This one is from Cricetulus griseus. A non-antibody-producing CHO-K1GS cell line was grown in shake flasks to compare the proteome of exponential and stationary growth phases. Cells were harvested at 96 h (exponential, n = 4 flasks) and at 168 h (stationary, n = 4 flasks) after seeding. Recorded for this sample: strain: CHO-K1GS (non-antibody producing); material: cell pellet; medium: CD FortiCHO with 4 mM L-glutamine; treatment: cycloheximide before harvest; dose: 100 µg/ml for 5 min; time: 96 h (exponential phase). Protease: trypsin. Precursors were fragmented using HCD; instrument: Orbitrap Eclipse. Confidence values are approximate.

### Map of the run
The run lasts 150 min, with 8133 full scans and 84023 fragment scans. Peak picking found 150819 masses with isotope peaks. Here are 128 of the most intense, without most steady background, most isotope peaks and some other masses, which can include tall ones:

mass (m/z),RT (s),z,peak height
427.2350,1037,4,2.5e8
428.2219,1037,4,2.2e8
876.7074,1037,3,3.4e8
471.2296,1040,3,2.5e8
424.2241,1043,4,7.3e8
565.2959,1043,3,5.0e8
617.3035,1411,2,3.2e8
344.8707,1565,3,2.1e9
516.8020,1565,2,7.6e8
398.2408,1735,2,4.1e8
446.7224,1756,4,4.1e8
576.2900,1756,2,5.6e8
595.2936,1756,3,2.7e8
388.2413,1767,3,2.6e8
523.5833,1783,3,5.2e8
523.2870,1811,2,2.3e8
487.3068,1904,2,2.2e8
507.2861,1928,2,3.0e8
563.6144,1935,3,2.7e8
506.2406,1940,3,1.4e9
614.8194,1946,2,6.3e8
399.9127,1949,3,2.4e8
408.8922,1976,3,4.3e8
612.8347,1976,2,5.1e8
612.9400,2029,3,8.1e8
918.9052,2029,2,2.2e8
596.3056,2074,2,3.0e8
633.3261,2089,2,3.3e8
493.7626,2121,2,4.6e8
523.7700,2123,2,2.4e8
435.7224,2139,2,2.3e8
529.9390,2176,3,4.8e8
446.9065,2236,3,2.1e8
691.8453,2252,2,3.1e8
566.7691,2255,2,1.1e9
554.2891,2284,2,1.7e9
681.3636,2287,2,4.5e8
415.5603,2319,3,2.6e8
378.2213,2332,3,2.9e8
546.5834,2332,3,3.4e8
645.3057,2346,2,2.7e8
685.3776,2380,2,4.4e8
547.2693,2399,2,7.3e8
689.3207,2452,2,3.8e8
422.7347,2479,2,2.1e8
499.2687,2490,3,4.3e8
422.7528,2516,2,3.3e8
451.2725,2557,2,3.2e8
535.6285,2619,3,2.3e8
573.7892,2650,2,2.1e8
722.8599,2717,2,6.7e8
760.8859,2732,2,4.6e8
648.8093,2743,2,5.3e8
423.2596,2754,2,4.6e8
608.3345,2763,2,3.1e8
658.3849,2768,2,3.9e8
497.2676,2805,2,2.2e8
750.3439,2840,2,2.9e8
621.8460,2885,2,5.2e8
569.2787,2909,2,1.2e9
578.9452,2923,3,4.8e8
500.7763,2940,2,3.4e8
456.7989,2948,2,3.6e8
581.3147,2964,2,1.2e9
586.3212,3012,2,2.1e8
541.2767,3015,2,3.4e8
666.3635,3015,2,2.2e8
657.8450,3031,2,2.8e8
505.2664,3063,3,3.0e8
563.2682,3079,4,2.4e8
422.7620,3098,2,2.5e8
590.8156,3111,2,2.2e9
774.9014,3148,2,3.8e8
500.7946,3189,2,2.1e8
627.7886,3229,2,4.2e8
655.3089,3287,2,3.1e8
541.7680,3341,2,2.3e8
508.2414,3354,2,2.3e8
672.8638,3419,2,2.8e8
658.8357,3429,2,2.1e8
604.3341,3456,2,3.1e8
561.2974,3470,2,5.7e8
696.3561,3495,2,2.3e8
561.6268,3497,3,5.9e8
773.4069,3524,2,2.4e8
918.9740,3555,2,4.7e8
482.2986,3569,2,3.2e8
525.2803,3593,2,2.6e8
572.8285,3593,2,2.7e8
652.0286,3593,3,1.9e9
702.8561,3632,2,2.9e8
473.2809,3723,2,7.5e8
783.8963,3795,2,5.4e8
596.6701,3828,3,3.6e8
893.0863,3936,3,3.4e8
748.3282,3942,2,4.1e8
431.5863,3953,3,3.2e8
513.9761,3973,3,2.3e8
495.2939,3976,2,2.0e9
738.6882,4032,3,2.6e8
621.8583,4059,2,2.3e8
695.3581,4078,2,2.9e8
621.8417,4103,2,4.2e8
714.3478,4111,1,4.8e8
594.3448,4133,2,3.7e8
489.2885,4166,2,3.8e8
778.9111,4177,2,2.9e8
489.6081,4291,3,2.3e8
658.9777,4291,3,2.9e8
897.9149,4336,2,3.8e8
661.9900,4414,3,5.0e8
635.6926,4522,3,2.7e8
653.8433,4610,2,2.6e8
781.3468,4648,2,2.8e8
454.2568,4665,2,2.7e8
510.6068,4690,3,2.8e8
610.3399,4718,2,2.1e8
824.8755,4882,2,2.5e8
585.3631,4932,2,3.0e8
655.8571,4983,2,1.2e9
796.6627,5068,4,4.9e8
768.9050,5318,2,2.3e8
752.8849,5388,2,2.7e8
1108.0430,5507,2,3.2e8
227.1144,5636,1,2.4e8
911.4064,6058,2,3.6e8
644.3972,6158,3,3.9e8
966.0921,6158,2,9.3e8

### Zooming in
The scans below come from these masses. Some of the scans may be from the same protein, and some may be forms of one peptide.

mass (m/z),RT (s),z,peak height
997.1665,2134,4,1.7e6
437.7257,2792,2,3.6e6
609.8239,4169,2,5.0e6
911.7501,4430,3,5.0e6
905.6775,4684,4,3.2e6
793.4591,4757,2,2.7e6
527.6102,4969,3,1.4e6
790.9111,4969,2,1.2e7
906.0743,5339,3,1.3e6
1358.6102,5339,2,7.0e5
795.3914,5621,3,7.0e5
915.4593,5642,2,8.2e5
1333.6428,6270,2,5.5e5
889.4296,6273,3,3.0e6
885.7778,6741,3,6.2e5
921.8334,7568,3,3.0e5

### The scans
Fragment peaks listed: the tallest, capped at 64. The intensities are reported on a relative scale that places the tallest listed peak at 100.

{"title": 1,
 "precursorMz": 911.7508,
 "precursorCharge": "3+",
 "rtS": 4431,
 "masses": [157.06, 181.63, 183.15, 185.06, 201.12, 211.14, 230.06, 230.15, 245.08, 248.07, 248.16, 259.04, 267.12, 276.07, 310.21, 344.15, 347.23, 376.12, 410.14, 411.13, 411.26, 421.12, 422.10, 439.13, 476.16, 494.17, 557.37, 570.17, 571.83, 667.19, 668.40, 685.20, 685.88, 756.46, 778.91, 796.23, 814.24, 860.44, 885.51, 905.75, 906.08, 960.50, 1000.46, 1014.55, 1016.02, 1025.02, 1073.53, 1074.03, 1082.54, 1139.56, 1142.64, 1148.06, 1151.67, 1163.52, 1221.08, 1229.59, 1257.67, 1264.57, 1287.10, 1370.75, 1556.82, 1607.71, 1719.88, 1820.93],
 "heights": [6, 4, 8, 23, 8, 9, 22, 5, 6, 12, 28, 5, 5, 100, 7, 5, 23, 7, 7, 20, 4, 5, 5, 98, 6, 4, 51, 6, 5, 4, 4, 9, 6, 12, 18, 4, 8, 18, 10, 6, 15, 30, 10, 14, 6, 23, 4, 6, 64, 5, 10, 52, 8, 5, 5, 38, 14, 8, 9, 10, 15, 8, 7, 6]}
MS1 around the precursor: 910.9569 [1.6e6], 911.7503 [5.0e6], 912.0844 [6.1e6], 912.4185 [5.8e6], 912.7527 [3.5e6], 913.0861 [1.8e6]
Assignments: 248.16 (y2); 347.23 (y3); 557.37 (y5); 756.46 (y7); 885.51 (y8); 1014.55 (y9); 1142.64 (y10); 571.83 (y10^2); 1257.67 (y11); 1370.75 (y12); 685.88 (y12^2); 1556.82 (y14); 778.91 (y14^2); 1719.88 (y15); 860.44 (y15^2); 1820.93 (y16); 960.50 (y17^2); 1025.02 (y18^2); 1082.54 (y19^2); 1148.06 (y20^2); 1229.59 (y21^2); 1287.10 (y22^2); 276.07 (b2); 439.13 (b3); 570.17 (b4); 685.20 (b5); 814.24 (b6); 230.15 (y2-H2O); 668.40 (y6-NH3); 1016.02 (y18-H2O^2); 1073.53 (y19-H2O^2); 1074.03 (y19-NH3^2); 1139.56 (y20-NH3^2); 1221.08 (y21-NH3^2); 421.12 (b3-H2O); 667.19 (b5-H2O); 796.23 (b6-H2O); 248.07 (a2); 411.13 (a3); 905.75 (precursor-H2O^3); 906.08 (precursor-NH3^3); 183.15 (int PI-CO); 201.12 (int VT); 211.14 (int PI); 245.08 (int DE); 310.21 (int PIV); 344.15 (int DEV); 376.12 (int MDE); 410.14 (int DYM); 411.26 (int PIVT)
Suggested sequence: C(cam)DYMDEVTYGELDKEEAQPIVTK, 99%

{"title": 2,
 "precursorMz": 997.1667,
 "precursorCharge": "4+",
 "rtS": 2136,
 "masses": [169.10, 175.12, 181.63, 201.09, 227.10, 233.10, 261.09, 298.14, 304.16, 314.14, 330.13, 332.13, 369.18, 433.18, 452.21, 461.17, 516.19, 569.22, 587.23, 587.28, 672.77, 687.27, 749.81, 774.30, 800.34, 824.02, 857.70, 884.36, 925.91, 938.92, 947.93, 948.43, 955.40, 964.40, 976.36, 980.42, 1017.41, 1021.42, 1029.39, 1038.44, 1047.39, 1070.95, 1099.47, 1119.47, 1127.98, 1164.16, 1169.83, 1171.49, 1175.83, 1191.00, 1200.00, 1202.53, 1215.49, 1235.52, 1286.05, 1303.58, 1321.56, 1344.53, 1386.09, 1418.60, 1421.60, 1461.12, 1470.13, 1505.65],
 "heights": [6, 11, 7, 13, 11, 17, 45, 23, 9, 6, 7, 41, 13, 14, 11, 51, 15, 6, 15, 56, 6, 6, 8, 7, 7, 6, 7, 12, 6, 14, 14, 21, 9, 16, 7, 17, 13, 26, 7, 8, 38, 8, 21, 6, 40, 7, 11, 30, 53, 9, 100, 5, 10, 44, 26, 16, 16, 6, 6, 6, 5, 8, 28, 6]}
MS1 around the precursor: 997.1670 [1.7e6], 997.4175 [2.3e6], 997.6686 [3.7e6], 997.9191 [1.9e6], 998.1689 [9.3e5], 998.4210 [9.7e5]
Assignments: 175.12 (y1); 304.16 (y2); 587.28 (y5); 1017.41 (y9); 1202.53 (y11); 1303.58 (y12); 1418.60 (y13); 964.40 (y18^2); 1021.42 (y19^2); 1070.95 (y20^2); 1099.47 (y21^2); 1127.98 (y22^2); 1171.49 (y23^2); 1200.00 (y24^2); 800.34 (y24^3); 1235.52 (y25^2); 824.02 (y25^3); 1286.05 (y26^2); 857.70 (y26^3); 1321.56 (y27^2); 1386.09 (y28^2); 1421.60 (y29^2); 1470.13 (y30^2); 980.42 (y30^3); 1505.65 (y31^2); 1175.83 (y36^3); 261.09 (b2); 332.13 (b3); 461.17 (b4); 687.27 (b6); 774.30 (b7); 976.36 (b9); 1047.39 (b10); 1215.49 (b12); 1344.53 (b13); 955.40 (y18-H2O^2); 1119.47 (y22-NH3^2); 1191.00 (y24-H2O^2); 1461.12 (y30-H2O^2); 1029.39 (b10-H2O); 233.10 (a2); 433.18 (a4); 169.10 (int AP); 201.09 (int EA); 227.10 (int EP); 298.14 (int AEP); 314.14 (int PES); 330.13 (int EAE); 369.18 (int APAE); 516.19 (int PESSD); 587.23 (int PESSDA)
Suggested sequence: MEAEPESSDAPAEATAGSGGVNGGEEHDTGKGEEDGPEER, 99%

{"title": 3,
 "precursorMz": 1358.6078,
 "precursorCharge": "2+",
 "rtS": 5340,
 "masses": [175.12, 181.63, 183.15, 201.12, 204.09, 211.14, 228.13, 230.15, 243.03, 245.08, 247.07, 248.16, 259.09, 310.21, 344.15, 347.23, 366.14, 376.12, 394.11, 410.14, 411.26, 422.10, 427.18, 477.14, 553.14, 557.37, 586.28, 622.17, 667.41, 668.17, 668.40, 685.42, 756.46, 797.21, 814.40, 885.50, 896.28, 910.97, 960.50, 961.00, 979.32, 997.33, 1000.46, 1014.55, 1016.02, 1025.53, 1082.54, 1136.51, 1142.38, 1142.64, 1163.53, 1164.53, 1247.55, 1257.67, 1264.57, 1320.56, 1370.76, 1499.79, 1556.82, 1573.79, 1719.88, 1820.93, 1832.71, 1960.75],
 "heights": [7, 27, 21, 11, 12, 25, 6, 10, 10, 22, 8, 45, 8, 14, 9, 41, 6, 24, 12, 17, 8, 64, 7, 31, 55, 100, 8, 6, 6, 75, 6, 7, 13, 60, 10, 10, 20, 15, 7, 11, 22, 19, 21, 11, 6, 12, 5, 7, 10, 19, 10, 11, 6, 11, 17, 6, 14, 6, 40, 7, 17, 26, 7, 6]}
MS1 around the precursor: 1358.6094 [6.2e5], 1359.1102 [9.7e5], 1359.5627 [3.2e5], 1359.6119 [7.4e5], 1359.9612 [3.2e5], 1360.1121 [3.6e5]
Relative to scan 1, this peptide measures about 17.03 Da lighter. Recurring here: scan 1's y10, y11, y12, y14, y15, y16, y17^2 and y19^2. Shifted by that mass: scan 1's b3 to 422.10, b4 to 553.14, b5 to 668.17, b6 to 797.21.
Assignments: 248.16 (y2); 347.23 (y3); 557.37 (y5); 685.42 (y6); 756.46 (y7); 885.50 (y8); 1014.55 (y9); 1142.64 (y10); 1257.67 (y11); 1370.76 (y12); 1499.79 (y13); 1556.82 (y14); 1719.88 (y15); 1820.93 (y16); 910.97 (y16^2); 960.50 (y17^2); 1082.54 (y19^2); 422.10 (b3); 553.14 (b4); 668.17 (b5); 797.21 (b6); 896.28 (b7); 997.33 (b8); 1960.75 (b16); 230.15 (y2-H2O); 667.41 (y6-H2O); 668.40 (y6-NH3); 1016.02 (y18-H2O^2); 979.32 (b8-H2O); 1142.38 (b9-H2O); 394.11 (a3); 183.15 (int PI-CO); 201.12 (int VT); 211.14 (int PI); 245.08 (int DE); 247.07 (int MD); 259.09 (int EE); 310.21 (int PIV); 344.15 (int DEV); 376.12 (int MDE); 410.14 (int DYM); 411.26 (int PIVT); 961.00 (y17^2 M+1)
Suggested sequence: C(pyrocam)DYMDEVTYGELDKEEAQPIVTK, 70%

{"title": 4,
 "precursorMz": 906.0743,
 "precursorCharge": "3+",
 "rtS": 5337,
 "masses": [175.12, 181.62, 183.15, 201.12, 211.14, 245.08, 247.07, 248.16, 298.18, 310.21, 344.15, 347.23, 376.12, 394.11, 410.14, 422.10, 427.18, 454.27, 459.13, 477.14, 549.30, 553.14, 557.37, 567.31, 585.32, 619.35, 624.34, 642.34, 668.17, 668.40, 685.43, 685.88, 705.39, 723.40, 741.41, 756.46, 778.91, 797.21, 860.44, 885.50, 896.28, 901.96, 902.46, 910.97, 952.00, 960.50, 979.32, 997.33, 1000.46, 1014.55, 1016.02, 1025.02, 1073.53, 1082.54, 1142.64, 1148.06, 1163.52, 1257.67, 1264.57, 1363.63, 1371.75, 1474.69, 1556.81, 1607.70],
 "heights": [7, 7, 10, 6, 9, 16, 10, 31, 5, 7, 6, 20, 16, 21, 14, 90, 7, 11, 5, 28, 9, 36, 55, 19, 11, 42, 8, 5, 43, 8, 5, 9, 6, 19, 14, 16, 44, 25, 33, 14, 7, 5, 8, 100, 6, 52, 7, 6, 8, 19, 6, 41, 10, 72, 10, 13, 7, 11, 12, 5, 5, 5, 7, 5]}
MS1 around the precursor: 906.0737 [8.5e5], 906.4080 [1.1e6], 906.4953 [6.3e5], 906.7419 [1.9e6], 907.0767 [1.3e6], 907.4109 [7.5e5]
Relative to scan 1, the neutral mass is about 17.03 Da lighter. Recurring here: that scan's y12^2, y14, y14^2, y15^2, y17^2, y18^2, y19^2 and y20^2. Shifted by that mass: that scan's b3 to 422.10, b4 to 553.14, b5 to 668.17, b6 to 797.21.
Assignments: 248.16 (y2); 347.23 (y3); 557.37 (y5); 685.43 (y6); 756.46 (y7); 885.50 (y8); 1014.55 (y9); 1142.64 (y10); 1257.67 (y11); 685.88 (y12^2); 1556.81 (y14); 778.91 (y14^2); 860.44 (y15^2); 910.97 (y16^2); 960.50 (y17^2); 1025.02 (y18^2); 1082.54 (y19^2); 1148.06 (y20^2); 422.10 (b3); 553.14 (b4); 668.17 (b5); 797.21 (b6); 896.28 (b7); 997.33 (b8); 668.40 (y6-NH3); 901.96 (y16-H2O^2); 902.46 (y16-NH3^2); 952.00 (y17-NH3^2); 1016.02 (y18-H2O^2); 1073.53 (y19-H2O^2); 979.32 (b8-H2O); 394.11 (a3); 183.15 (int PI-CO); 201.12 (int VT); 211.14 (int PI); 245.08 (int DE); 247.07 (int MD); 310.21 (int PIV); 344.15 (int DEV); 376.12 (int MDE); 410.14 (int DYM)
Suggested sequence: C(pyrocam)DYMDEVTYGELDKEEAQPIVTK, 70%

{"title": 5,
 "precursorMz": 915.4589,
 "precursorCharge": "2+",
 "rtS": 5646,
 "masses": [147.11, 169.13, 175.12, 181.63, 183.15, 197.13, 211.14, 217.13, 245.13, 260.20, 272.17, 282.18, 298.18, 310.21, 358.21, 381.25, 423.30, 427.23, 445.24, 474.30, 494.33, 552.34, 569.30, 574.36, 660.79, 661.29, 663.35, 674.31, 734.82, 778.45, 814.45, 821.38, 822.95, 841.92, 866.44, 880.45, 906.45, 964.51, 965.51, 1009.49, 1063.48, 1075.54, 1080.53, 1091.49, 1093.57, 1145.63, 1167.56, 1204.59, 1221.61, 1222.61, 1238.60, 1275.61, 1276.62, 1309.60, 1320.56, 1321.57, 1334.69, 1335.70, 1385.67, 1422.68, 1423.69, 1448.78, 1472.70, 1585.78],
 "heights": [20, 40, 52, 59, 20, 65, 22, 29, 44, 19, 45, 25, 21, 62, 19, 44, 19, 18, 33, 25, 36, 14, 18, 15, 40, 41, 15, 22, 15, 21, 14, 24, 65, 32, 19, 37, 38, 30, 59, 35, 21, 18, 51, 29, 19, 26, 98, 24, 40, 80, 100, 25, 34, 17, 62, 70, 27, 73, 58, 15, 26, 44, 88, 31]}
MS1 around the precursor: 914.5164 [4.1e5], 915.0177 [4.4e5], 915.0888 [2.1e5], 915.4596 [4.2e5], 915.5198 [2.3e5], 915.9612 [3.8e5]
Assignments: 175.12 (y1); 474.30 (y4); 880.45 (y7); 1009.49 (y8); 1080.53 (y9); 1167.56 (y10); 1238.60 (y11); 1385.67 (y12); 1472.70 (y13); 1585.78 (y14); 841.92 (y15^2); 245.13 (b2); 358.21 (b3); 445.24 (b4); 663.35 (b6); 427.23 (b4-H2O); 217.13 (a2); 906.45 (precursor-H2O^2); 298.18 (int PLS)
Suggested sequence: FPLSFASAEYQDVLSR, 99%
Further peaks fit a co-eluting peptide: ALPVLIEQGEGFSQVLK, 2+, precursor 914.52. Ions: 147.11 (y1); 260.20 (y2); 282.18 (b3); 381.25 (b4); 494.33 (b5); 574.36 (y5); 778.45 (y7); 964.51 (y9); 1221.61 (y11); 1334.69 (y12)

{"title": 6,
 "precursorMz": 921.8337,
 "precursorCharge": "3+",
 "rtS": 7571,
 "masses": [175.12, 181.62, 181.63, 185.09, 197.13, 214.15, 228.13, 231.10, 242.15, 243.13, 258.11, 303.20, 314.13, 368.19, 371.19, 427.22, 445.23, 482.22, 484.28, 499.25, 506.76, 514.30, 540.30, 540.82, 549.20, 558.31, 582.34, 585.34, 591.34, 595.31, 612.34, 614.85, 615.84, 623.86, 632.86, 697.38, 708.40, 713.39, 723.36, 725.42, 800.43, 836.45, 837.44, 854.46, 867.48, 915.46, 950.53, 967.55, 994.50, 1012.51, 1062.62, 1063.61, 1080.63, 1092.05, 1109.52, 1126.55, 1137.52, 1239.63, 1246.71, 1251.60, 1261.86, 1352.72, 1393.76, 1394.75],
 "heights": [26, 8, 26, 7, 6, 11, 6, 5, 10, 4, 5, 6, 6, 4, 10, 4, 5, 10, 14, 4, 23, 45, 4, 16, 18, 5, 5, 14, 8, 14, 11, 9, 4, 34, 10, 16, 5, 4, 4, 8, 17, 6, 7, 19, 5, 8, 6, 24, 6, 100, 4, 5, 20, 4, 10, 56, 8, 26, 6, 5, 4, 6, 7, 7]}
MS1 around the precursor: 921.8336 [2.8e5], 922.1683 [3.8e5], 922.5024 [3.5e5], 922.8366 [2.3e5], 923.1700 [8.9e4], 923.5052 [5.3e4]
Assignments: 303.20 (y3); 514.30 (y5); 585.34 (y6); 713.39 (y7); 800.43 (y8); 915.46 (y9); 1012.51 (y10); 506.76 (y10^2); 1126.55 (y11); 1239.63 (y12); 1352.72 (y13); 242.15 (b2); 371.19 (b3); 499.25 (b4); 612.34 (b5); 725.42 (b6); 854.46 (b7); 967.55 (b8); 1080.63 (b9); 994.50 (y10-H2O); 1109.52 (y11-NH3); 482.22 (b4-NH3); 595.31 (b5-NH3); 708.40 (b6-NH3); 836.45 (b7-H2O); 837.44 (b7-NH3); 950.53 (b8-NH3); 1062.62 (b9-H2O); 1063.61 (b9-NH3); 1393.76 (b12-H2O); 214.15 (a2); 228.13 (int LN); 231.10 (int TE); 243.13 (int IE); 258.11 (int EQ); 368.19 (int PNGV); 445.23 (int LTTE); 484.28 (int IEQL)
Suggested sequence: QIEQLLELLTTEILNPDSQAPNGVK, 99%

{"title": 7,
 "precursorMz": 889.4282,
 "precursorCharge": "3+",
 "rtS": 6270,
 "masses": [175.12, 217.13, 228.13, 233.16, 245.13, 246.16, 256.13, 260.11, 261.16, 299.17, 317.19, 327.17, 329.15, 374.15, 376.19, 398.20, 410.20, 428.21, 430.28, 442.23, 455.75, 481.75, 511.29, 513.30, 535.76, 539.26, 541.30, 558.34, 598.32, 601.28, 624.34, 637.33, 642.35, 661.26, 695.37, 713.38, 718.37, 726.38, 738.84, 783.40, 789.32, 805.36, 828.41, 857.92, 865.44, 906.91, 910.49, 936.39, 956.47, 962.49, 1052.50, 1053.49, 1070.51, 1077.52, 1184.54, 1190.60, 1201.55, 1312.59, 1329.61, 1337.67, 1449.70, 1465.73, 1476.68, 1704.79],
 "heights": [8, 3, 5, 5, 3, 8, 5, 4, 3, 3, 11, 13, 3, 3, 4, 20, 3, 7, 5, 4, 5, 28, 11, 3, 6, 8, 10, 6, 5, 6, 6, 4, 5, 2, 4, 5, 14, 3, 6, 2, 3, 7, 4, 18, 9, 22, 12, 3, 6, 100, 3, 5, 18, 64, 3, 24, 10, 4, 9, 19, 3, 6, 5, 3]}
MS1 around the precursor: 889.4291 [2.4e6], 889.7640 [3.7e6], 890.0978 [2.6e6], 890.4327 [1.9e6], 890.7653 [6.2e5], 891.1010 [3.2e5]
Assignments: 175.12 (y1); 246.16 (y2); 317.19 (y3); 430.28 (y4); 558.34 (y5); 718.37 (y6); 865.44 (y7); 962.49 (y8); 481.75 (y8^2); 1077.52 (y9); 539.26 (y9^2); 1190.60 (y10); 1337.67 (y11); 1465.73 (y12); 228.13 (b3); 299.17 (b4); 428.21 (b5); 541.30 (b6); 642.35 (b7); 713.38 (b8); 828.41 (b9); 956.47 (b10); 1070.51 (b11); 1201.55 (b12); 1329.61 (b13); 1476.68 (b14); 1704.79 (b16); 410.20 (b5-H2O); 624.34 (b7-H2O); 695.37 (b8-H2O); 1052.50 (b11-H2O); 1053.49 (b11-NH3); 1312.59 (b13-NH3); 513.30 (a6); 217.13 (int PF-CO); 233.16 (int FI-CO); 245.13 (int PF); 260.11 (int MQ); 261.16 (int FI); 329.15 (int GAAE); 374.15 (int QNM); 376.19 (int FID)
Suggested sequence: VGAAELTADQNMQFIDPFC(cam)QIAAR, 99%

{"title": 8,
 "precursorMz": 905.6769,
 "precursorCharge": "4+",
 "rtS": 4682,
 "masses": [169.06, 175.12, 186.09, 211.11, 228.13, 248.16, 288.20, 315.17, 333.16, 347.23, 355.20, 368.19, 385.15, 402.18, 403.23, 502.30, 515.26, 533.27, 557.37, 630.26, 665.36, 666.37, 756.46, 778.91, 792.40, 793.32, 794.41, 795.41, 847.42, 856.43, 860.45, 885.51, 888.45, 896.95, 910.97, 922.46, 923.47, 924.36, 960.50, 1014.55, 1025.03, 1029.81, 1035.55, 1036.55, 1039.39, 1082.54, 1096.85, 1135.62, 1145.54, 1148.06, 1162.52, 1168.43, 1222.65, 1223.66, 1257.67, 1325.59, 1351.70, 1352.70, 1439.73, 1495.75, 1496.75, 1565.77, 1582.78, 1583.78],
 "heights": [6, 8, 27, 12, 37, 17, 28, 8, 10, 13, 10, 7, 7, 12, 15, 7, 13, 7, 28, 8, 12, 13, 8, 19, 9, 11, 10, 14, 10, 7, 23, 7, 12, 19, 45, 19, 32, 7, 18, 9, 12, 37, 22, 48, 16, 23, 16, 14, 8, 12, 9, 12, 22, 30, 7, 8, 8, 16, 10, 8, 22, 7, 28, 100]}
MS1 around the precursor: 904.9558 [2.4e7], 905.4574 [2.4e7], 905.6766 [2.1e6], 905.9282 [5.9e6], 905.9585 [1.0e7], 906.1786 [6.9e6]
Against scan 1, the neutral mass is about 886.45 Da heavier. Recurring here: scan 1's y9, y11, y14^2, y15^2, y17^2, y18^2, y19^2 and y20^2. Shifted by that mass: that scan's b2 to 1162.52 (b10 here), b3 to 1325.59 (b11 here).
Assignments: 248.16 (y2); 347.23 (y3); 557.37 (y5); 756.46 (y7); 885.51 (y8); 1014.55 (y9); 1257.67 (y11); 778.91 (y14^2); 860.45 (y15^2); 910.97 (y16^2); 960.50 (y17^2); 1025.03 (y18^2); 1082.54 (y19^2); 1148.06 (y20^2); 1029.81 (y26^3); 1145.54 (y29^3); 186.09 (b2); 333.16 (b3); 533.27 (b5); 1162.52 (b10); 1325.59 (b11); 169.06 (b2-NH3); 402.18 (b4-H2O); 515.26 (b5-H2O); 355.20 (int PEK); 630.26 (int PEKC(cam)D); 793.32 (int PEKC(cam)DY)
Suggested sequence: ANFSLPEKC(cam)DYMDEVTYGELDKEEAQPIVTK, 99%
Further peaks fit a co-eluting peptide: VQSGSESVIQEYVDLR, 2+, precursor 904.96. Ions: 175.12 (y1); 228.13 (b2); 288.20 (y2); 315.17 (b3); 403.23 (y3); 502.30 (y4); 665.36 (y5); 794.41 (y6); 922.46 (y7); 1035.55 (y8)

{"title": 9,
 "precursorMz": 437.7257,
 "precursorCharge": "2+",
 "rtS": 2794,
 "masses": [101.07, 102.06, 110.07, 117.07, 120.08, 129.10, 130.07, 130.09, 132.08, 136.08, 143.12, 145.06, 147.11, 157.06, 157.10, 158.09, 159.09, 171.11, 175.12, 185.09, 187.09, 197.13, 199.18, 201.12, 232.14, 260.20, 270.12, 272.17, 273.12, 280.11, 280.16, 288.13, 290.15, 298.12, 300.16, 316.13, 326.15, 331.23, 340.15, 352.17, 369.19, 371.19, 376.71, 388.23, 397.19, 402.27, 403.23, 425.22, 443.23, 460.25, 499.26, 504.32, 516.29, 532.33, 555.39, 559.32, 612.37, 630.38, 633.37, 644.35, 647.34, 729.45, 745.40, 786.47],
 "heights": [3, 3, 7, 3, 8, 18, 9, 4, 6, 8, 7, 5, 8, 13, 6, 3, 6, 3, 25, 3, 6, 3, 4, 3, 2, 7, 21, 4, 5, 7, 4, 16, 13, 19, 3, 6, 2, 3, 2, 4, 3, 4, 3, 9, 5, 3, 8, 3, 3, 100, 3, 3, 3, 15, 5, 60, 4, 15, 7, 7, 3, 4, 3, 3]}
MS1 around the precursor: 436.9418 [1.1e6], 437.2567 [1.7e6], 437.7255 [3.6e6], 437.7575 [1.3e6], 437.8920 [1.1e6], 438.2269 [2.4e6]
Assignments: 175.12 (y1); 290.15 (y2); 403.23 (y3); 460.25 (y4); 559.32 (y5); 280.16 (y5^2); 745.40 (y6); 316.13 (b2); 158.09 (y1-NH3); 273.12 (y2-NH3); 443.23 (y4-NH3); 298.12 (b2-H2O); 397.19 (b3-H2O); 102.06 (a1); 288.13 (a2); 129.10 (int VG-CO); 143.12 (int GI-CO); 157.10 (int VG); 171.11 (int GI); 159.09 (imm W)
Suggested sequence: EWVGIDR, 99%

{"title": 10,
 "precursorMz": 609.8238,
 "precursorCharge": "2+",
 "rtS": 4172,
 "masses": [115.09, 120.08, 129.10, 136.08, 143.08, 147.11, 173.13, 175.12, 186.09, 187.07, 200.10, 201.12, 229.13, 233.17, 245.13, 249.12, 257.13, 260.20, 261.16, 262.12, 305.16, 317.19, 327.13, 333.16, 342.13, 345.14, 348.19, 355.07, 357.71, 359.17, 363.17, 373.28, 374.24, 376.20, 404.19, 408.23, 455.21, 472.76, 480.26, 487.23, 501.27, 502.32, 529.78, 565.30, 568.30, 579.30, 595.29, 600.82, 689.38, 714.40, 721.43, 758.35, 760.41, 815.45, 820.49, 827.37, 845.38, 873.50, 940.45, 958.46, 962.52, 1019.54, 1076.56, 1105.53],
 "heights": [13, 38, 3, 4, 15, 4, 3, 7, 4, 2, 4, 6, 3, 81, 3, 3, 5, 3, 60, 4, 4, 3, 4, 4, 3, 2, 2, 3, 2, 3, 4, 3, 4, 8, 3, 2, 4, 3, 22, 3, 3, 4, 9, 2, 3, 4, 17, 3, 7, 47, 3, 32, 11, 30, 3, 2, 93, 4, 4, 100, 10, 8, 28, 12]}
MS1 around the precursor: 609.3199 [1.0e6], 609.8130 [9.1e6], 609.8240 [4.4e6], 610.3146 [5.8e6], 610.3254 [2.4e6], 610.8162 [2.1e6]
Assignments: 147.11 (y1); 260.20 (y2); 373.28 (y3); 502.32 (y4); 714.40 (y6); 357.71 (y6^2); 815.45 (y7); 408.23 (y7^2); 962.52 (y8); 1019.54 (y9); 1076.56 (y10); 143.08 (b2); 200.10 (b3); 257.13 (b4); 404.19 (b5); 129.10 (y1-H2O); 472.76 (y8-H2O^2); 501.27 (y9-H2O^2); 529.78 (y10-H2O^2); 565.30 (y11-H2O^2); 487.23 (b6-H2O); 115.09 (a2); 229.13 (a4); 376.20 (a5); 600.82 (precursor-H2O^2); 186.09 (int AGG); 262.12 (int GGF); 333.16 (int AGGF); 342.13 (int PDE); 363.17 (int GGFT); 455.21 (int PDEL); 568.30 (int PDELL); 120.08 (imm F)
Suggested sequence: AAGGFTPDELLK, 99%
Further peaks fit a co-eluting peptide: LFLSYDYAAR, 2+, precursor 609.81. Ions: 175.12 (y1); 261.16 (b2); 317.19 (y3); 374.24 (b3); 480.26 (y4); 595.29 (y5); 758.35 (y6); 845.38 (y7); 958.46 (y8); 1105.53 (y9)

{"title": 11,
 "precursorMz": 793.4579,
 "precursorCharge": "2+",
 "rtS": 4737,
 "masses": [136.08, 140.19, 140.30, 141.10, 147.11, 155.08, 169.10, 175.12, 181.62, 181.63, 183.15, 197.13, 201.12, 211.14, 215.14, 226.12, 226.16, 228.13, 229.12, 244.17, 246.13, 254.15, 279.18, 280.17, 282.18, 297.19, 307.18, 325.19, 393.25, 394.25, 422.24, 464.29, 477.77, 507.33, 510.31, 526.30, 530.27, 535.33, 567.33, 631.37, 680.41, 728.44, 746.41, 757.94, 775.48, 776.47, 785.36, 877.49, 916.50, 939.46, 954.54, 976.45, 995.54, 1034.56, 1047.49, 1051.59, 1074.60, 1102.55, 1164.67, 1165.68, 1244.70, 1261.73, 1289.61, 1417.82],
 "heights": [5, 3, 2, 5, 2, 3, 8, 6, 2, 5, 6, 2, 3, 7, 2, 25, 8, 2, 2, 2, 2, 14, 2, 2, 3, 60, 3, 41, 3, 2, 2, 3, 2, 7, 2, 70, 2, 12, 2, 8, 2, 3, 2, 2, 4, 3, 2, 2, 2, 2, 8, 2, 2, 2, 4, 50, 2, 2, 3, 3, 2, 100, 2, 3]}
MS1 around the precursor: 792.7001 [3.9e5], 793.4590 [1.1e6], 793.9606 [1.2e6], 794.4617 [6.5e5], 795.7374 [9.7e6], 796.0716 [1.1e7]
Assignments: 175.12 (y1); 728.44 (y6); 954.54 (y8); 477.77 (y8^2); 1051.59 (y9); 526.30 (y9^2); 1164.67 (y10); 1261.73 (y11); 631.37 (y11^2); 1417.82 (y13); 757.94 (y14^2); 169.10 (b2); 226.12 (b3); 325.19 (b4); 422.24 (b5); 535.33 (b6); 1034.56 (y9-NH3); 1244.70 (y11-NH3); 307.18 (b4-H2O); 141.10 (a2); 297.19 (a4); 394.25 (a5); 507.33 (a6); 155.08 (int PG); 183.15 (int PL-CO); 197.13 (int VP); 211.14 (int PL); 254.15 (int PGV); 464.29 (int PGVPL); 1165.68 (y10 M+1)
Suggested sequence: APGVPLPPEIQLAQR, 99%

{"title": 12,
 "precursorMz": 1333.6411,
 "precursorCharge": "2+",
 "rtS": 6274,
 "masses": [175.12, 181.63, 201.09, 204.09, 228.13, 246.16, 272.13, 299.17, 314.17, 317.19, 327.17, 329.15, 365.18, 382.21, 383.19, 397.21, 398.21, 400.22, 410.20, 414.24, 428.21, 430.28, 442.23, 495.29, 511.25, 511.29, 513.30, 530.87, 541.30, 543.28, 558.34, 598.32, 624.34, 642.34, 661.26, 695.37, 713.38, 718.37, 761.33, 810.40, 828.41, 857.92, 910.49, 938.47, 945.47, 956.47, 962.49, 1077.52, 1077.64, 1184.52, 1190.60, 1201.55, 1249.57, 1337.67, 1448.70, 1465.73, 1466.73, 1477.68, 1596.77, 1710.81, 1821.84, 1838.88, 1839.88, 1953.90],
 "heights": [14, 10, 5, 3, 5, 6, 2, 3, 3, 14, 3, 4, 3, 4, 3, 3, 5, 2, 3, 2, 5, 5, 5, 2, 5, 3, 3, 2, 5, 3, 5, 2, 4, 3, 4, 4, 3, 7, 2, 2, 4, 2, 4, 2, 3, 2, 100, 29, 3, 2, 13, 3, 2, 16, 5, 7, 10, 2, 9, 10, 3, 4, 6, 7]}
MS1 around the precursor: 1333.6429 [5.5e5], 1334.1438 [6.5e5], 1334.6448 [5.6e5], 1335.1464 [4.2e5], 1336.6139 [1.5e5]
The same neutral mass as scan 7, in a different charge state and at about the same time. Shared peaks include that scan's y4, y5, y6, y8, y9, y10, y11 and y12.
Assignments: 175.12 (y1); 246.16 (y2); 317.19 (y3); 430.28 (y4); 558.34 (y5); 718.37 (y6); 962.49 (y8); 1077.52 (y9); 1190.60 (y10); 1337.67 (y11); 1465.73 (y12); 1596.77 (y13); 1710.81 (y14); 1838.88 (y15); 1953.90 (y16); 228.13 (b3); 299.17 (b4); 428.21 (b5); 541.30 (b6); 642.34 (b7); 713.38 (b8); 828.41 (b9); 956.47 (b10); 1201.55 (b12); 945.47 (y8-NH3); 1448.70 (y12-NH3); 1821.84 (y15-NH3); 410.20 (b5-H2O); 624.34 (b7-H2O); 695.37 (b8-H2O); 810.40 (b9-H2O); 1184.52 (b12-NH3); 400.22 (a5); 513.30 (a6); 201.09 (int AE); 272.13 (int AAE); 314.17 (int AEL); 329.15 (int GAAE); 1466.73 (y12 M+1); 1839.88 (y15 M+1)
Suggested sequence: VGAAELTADQNMQFIDPFC(cam)QIAAR, 99%

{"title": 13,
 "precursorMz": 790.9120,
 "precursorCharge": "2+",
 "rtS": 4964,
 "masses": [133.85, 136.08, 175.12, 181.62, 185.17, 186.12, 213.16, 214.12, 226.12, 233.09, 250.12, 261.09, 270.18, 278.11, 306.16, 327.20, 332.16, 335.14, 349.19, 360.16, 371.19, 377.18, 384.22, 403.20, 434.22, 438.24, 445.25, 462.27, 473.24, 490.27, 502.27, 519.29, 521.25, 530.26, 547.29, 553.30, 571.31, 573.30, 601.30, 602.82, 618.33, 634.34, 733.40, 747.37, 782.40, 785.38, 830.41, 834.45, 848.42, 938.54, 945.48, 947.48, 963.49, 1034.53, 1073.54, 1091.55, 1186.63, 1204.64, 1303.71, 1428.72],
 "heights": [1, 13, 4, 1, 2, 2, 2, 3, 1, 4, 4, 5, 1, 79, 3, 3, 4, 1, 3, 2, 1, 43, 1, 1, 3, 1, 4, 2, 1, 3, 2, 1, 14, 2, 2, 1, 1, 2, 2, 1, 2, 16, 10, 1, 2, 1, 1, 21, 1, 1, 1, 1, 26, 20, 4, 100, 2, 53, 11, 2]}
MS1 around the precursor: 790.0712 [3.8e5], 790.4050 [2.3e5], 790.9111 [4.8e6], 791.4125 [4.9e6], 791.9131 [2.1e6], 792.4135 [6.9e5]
Assignments: 175.12 (y1); 306.16 (y2); 434.22 (y3); 521.25 (y4); 634.34 (y5); 733.40 (y6); 834.45 (y7); 963.49 (y8); 1034.53 (y9); 1091.55 (y10); 1204.64 (y11); 602.82 (y11^2); 1303.71 (y12); 278.11 (b2); 377.18 (b3); 490.27 (b4); 547.29 (b5); 618.33 (b6); 747.37 (b7); 848.42 (b8); 947.48 (b9); 945.48 (y8-H2O); 1073.54 (y10-H2O); 1186.63 (y11-H2O); 261.09 (b2-NH3); 360.16 (b3-NH3); 473.24 (b4-NH3); 530.26 (b5-NH3); 601.30 (b6-NH3); 830.41 (b8-H2O); 250.12 (a2); 349.19 (a3); 462.27 (a4); 519.29 (a5); 782.40 (precursor-NH3^2); 185.17 (int VL-CO); 186.12 (int NV-CO); 213.16 (int VL); 214.12 (int NV); 270.18 (int VLG); 327.20 (int NVL); 371.19 (int LGAE); 384.22 (int NVLG); 136.08 (imm Y)
Suggested sequence: YNVLGAETVLSQMR, 99%

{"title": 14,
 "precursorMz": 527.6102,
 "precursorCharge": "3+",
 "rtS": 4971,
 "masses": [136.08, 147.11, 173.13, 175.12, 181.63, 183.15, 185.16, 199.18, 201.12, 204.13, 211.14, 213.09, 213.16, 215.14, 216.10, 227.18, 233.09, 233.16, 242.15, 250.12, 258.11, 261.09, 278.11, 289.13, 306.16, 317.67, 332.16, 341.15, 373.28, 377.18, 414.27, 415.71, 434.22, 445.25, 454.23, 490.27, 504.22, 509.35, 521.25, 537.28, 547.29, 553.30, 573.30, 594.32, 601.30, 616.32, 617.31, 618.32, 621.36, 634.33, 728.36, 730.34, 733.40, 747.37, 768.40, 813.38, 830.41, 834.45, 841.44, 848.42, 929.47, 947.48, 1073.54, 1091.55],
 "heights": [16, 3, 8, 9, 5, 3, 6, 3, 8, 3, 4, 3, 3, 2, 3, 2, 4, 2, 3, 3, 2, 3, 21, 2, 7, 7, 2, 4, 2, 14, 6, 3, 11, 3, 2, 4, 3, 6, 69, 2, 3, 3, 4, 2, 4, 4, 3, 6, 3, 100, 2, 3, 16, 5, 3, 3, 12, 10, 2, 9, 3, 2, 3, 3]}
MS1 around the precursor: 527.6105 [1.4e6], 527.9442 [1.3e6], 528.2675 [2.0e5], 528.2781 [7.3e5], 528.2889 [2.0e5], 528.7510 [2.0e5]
Same neutral mass as scan 13, at another charge and at about the same time. Recurring here: that scan's y1, y2, y3, y4, y5, y6, y7 and y10.
Assignments: 175.12 (y1); 306.16 (y2); 434.22 (y3); 521.25 (y4); 634.33 (y5); 317.67 (y5^2); 733.40 (y6); 834.45 (y7); 1091.55 (y10); 278.11 (b2); 377.18 (b3); 490.27 (b4); 547.29 (b5); 618.32 (b6); 747.37 (b7); 848.42 (b8); 947.48 (b9); 289.13 (y2-NH3); 504.22 (y4-NH3); 616.32 (y5-H2O); 617.31 (y5-NH3); 1073.54 (y10-H2O); 537.28 (y10-H2O^2); 261.09 (b2-NH3); 601.30 (b6-NH3); 730.34 (b7-NH3); 830.41 (b8-H2O); 929.47 (b9-H2O); 250.12 (a2); 173.13 (int TV-CO); 185.16 (int VL-CO); 201.12 (int TV); 213.16 (int VL); 216.10 (int SQ); 242.15 (int LGA); 258.11 (int GAE); 136.08 (imm Y)
Suggested sequence: YNVLGAETVLSQMR, 99%

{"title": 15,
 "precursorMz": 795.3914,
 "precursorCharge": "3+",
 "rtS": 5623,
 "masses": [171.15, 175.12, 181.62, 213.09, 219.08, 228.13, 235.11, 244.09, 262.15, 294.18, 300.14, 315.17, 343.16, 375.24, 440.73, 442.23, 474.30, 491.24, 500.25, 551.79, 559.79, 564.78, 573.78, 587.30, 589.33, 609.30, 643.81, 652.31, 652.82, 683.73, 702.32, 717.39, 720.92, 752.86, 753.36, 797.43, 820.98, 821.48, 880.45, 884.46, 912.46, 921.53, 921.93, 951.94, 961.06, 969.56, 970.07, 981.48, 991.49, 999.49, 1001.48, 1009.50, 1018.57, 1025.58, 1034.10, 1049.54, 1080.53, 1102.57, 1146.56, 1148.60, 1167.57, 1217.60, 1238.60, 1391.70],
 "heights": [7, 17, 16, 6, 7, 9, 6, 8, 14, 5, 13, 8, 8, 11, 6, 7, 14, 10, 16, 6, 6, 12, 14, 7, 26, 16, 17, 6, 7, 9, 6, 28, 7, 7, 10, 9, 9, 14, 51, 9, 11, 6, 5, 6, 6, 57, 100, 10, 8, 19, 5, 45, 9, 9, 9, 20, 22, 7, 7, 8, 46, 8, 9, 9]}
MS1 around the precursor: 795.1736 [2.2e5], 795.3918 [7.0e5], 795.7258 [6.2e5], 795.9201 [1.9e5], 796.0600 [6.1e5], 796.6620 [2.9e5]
Against scan 5, the neutral mass is about 554.25 Da heavier. Recurring here: that scan's y1, y4, y7, y8, y9, y10 and y11. Shifted by that mass: that scan's b3 to 912.46 (b8 here), b4 to 999.49 (b9 here), b6 to 1217.60 (b11 here).
Assignments: 175.12 (y1); 262.15 (y2); 375.24 (y3); 474.30 (y4); 589.33 (y5); 717.39 (y6); 880.45 (y7); 440.73 (y7^2); 1009.50 (y8); 1080.53 (y9); 1167.57 (y10); 1238.60 (y11); 213.09 (b2); 702.32 (b6); 912.46 (b8); 999.49 (b9); 500.25 (b9^2); 1146.56 (b10); 573.78 (b10^2); 1217.60 (b11); 609.30 (b11^2); 652.82 (b12^2); 752.86 (b14^2); 991.49 (y8-H2O); 981.48 (b9-H2O); 491.24 (b9-H2O^2); 564.78 (b10-H2O^2); 643.81 (b12-H2O^2); 884.46 (a8); 235.11 (int SF); 244.09 (int QD); 343.16 (int QDV); 587.30 (int PGERF); 753.36 (b14^2 M+1)
Suggested sequence: DPGERFPLSFASAEYQDVLSR, 99%

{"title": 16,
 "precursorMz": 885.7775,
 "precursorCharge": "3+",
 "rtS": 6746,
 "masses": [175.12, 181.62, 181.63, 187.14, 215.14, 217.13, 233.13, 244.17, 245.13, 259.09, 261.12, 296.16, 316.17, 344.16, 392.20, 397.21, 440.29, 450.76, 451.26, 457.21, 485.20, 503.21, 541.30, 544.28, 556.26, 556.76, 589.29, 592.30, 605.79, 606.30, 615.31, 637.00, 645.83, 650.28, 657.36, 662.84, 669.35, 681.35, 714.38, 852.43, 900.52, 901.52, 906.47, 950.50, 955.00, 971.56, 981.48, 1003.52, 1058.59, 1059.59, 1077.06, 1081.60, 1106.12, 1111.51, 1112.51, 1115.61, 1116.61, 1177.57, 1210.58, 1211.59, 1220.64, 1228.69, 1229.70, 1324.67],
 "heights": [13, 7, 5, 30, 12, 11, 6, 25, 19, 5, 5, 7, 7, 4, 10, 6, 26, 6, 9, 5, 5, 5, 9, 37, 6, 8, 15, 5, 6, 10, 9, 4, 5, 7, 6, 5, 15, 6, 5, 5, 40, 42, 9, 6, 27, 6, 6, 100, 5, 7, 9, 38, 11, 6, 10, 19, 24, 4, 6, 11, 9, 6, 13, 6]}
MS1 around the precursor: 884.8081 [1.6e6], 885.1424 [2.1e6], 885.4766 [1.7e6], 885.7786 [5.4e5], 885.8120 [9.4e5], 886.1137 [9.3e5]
Assignments: 175.12 (y1); 615.31 (y5); 714.38 (y6); 950.50 (y8); 906.47 (y15^2); 955.00 (y16^2); 1003.52 (y17^2); 1077.06 (y18^2); 259.09 (b2); 503.21 (b4); 650.28 (b5); 485.20 (b4-H2O); 392.20 (int PFF)
Suggested sequence: EEPFFPPPEEFVFIHVVPVEDR, 90%
Further peaks fit a co-eluting peptide: TIPYSDKLFEMVLGSAPYTVPVPK, 3+, precursor 884.81. Ions: 215.14 (b2); 244.17 (y2); 440.29 (y4); 900.52 (y8); 971.56 (y9); 1058.59 (y10); 1115.61 (y11); 1228.69 (y12)

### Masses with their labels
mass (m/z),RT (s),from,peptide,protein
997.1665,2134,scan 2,MEAEPESSDAPAEATAGSGGVNGGEEHDTGKGEEDGPEER,Hnrnpul2
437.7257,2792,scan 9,EWVGIDR,Rrp1
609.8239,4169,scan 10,AAGGFTPDELLK,Rrp1
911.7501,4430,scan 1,C(cam)DYMDEVTYGELDKEEAQPIVTK,Hnrnpul2
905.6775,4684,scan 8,ANFSLPEKC(cam)DYMDEVTYGELDKEEAQPIVTK,Hnrnpul2
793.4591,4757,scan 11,APGVPLPPEIQLAQR,Rrp1
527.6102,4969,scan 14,YNVLGAETVLSQMR,Hnrnpul2
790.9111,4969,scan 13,YNVLGAETVLSQMR,Hnrnpul2
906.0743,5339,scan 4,C(pyrocam)DYMDEVTYGELDKEEAQPIVTK (uncertain),"Hnrnpul2, if the peptide is right"
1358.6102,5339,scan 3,C(pyrocam)DYMDEVTYGELDKEEAQPIVTK (uncertain),"Hnrnpul2, if the peptide is right"
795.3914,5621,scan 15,DPGERFPLSFASAEYQDVLSR,Galns
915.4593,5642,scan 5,FPLSFASAEYQDVLSR,Galns
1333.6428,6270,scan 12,VGAAELTADQNMQFIDPFC(cam)QIAAR,Rrp1
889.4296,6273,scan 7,VGAAELTADQNMQFIDPFC(cam)QIAAR,Rrp1
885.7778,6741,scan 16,EEPFFPPPEEFVFIHVVPVEDR,Hnrnpul2
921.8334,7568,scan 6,QIEQLLELLTTEILNPDSQAPNGVK,Rrp1

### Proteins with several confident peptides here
- Scans 1, 2, 8, 13, 14 and 16: 5 peptides of Heterogeneous nuclear ribonucleoprotein U-like protein 2 (Hnrnpul2, A0A8C2MC73). These scans cover residues 119-158, 416-437, 479-492 and 592-622 of its 745 residues. Scans 3 and 4 may belong here too.
- Scans 5 and 15: 2 peptides of N-acetylgalactosamine-6-sulfatase (Galns, A0A9J7JF32). These scans cover residues 448-468 of its 523 residues.
- Scans 6, 7, 9, 10, 11 and 12: 5 peptides of Ribosomal RNA processing 1 (Rrp1, A0A3L7IEK8). These scans cover residues 2-16, 43-54, 106-112, 142-166 and 180-203 of its 439 residues.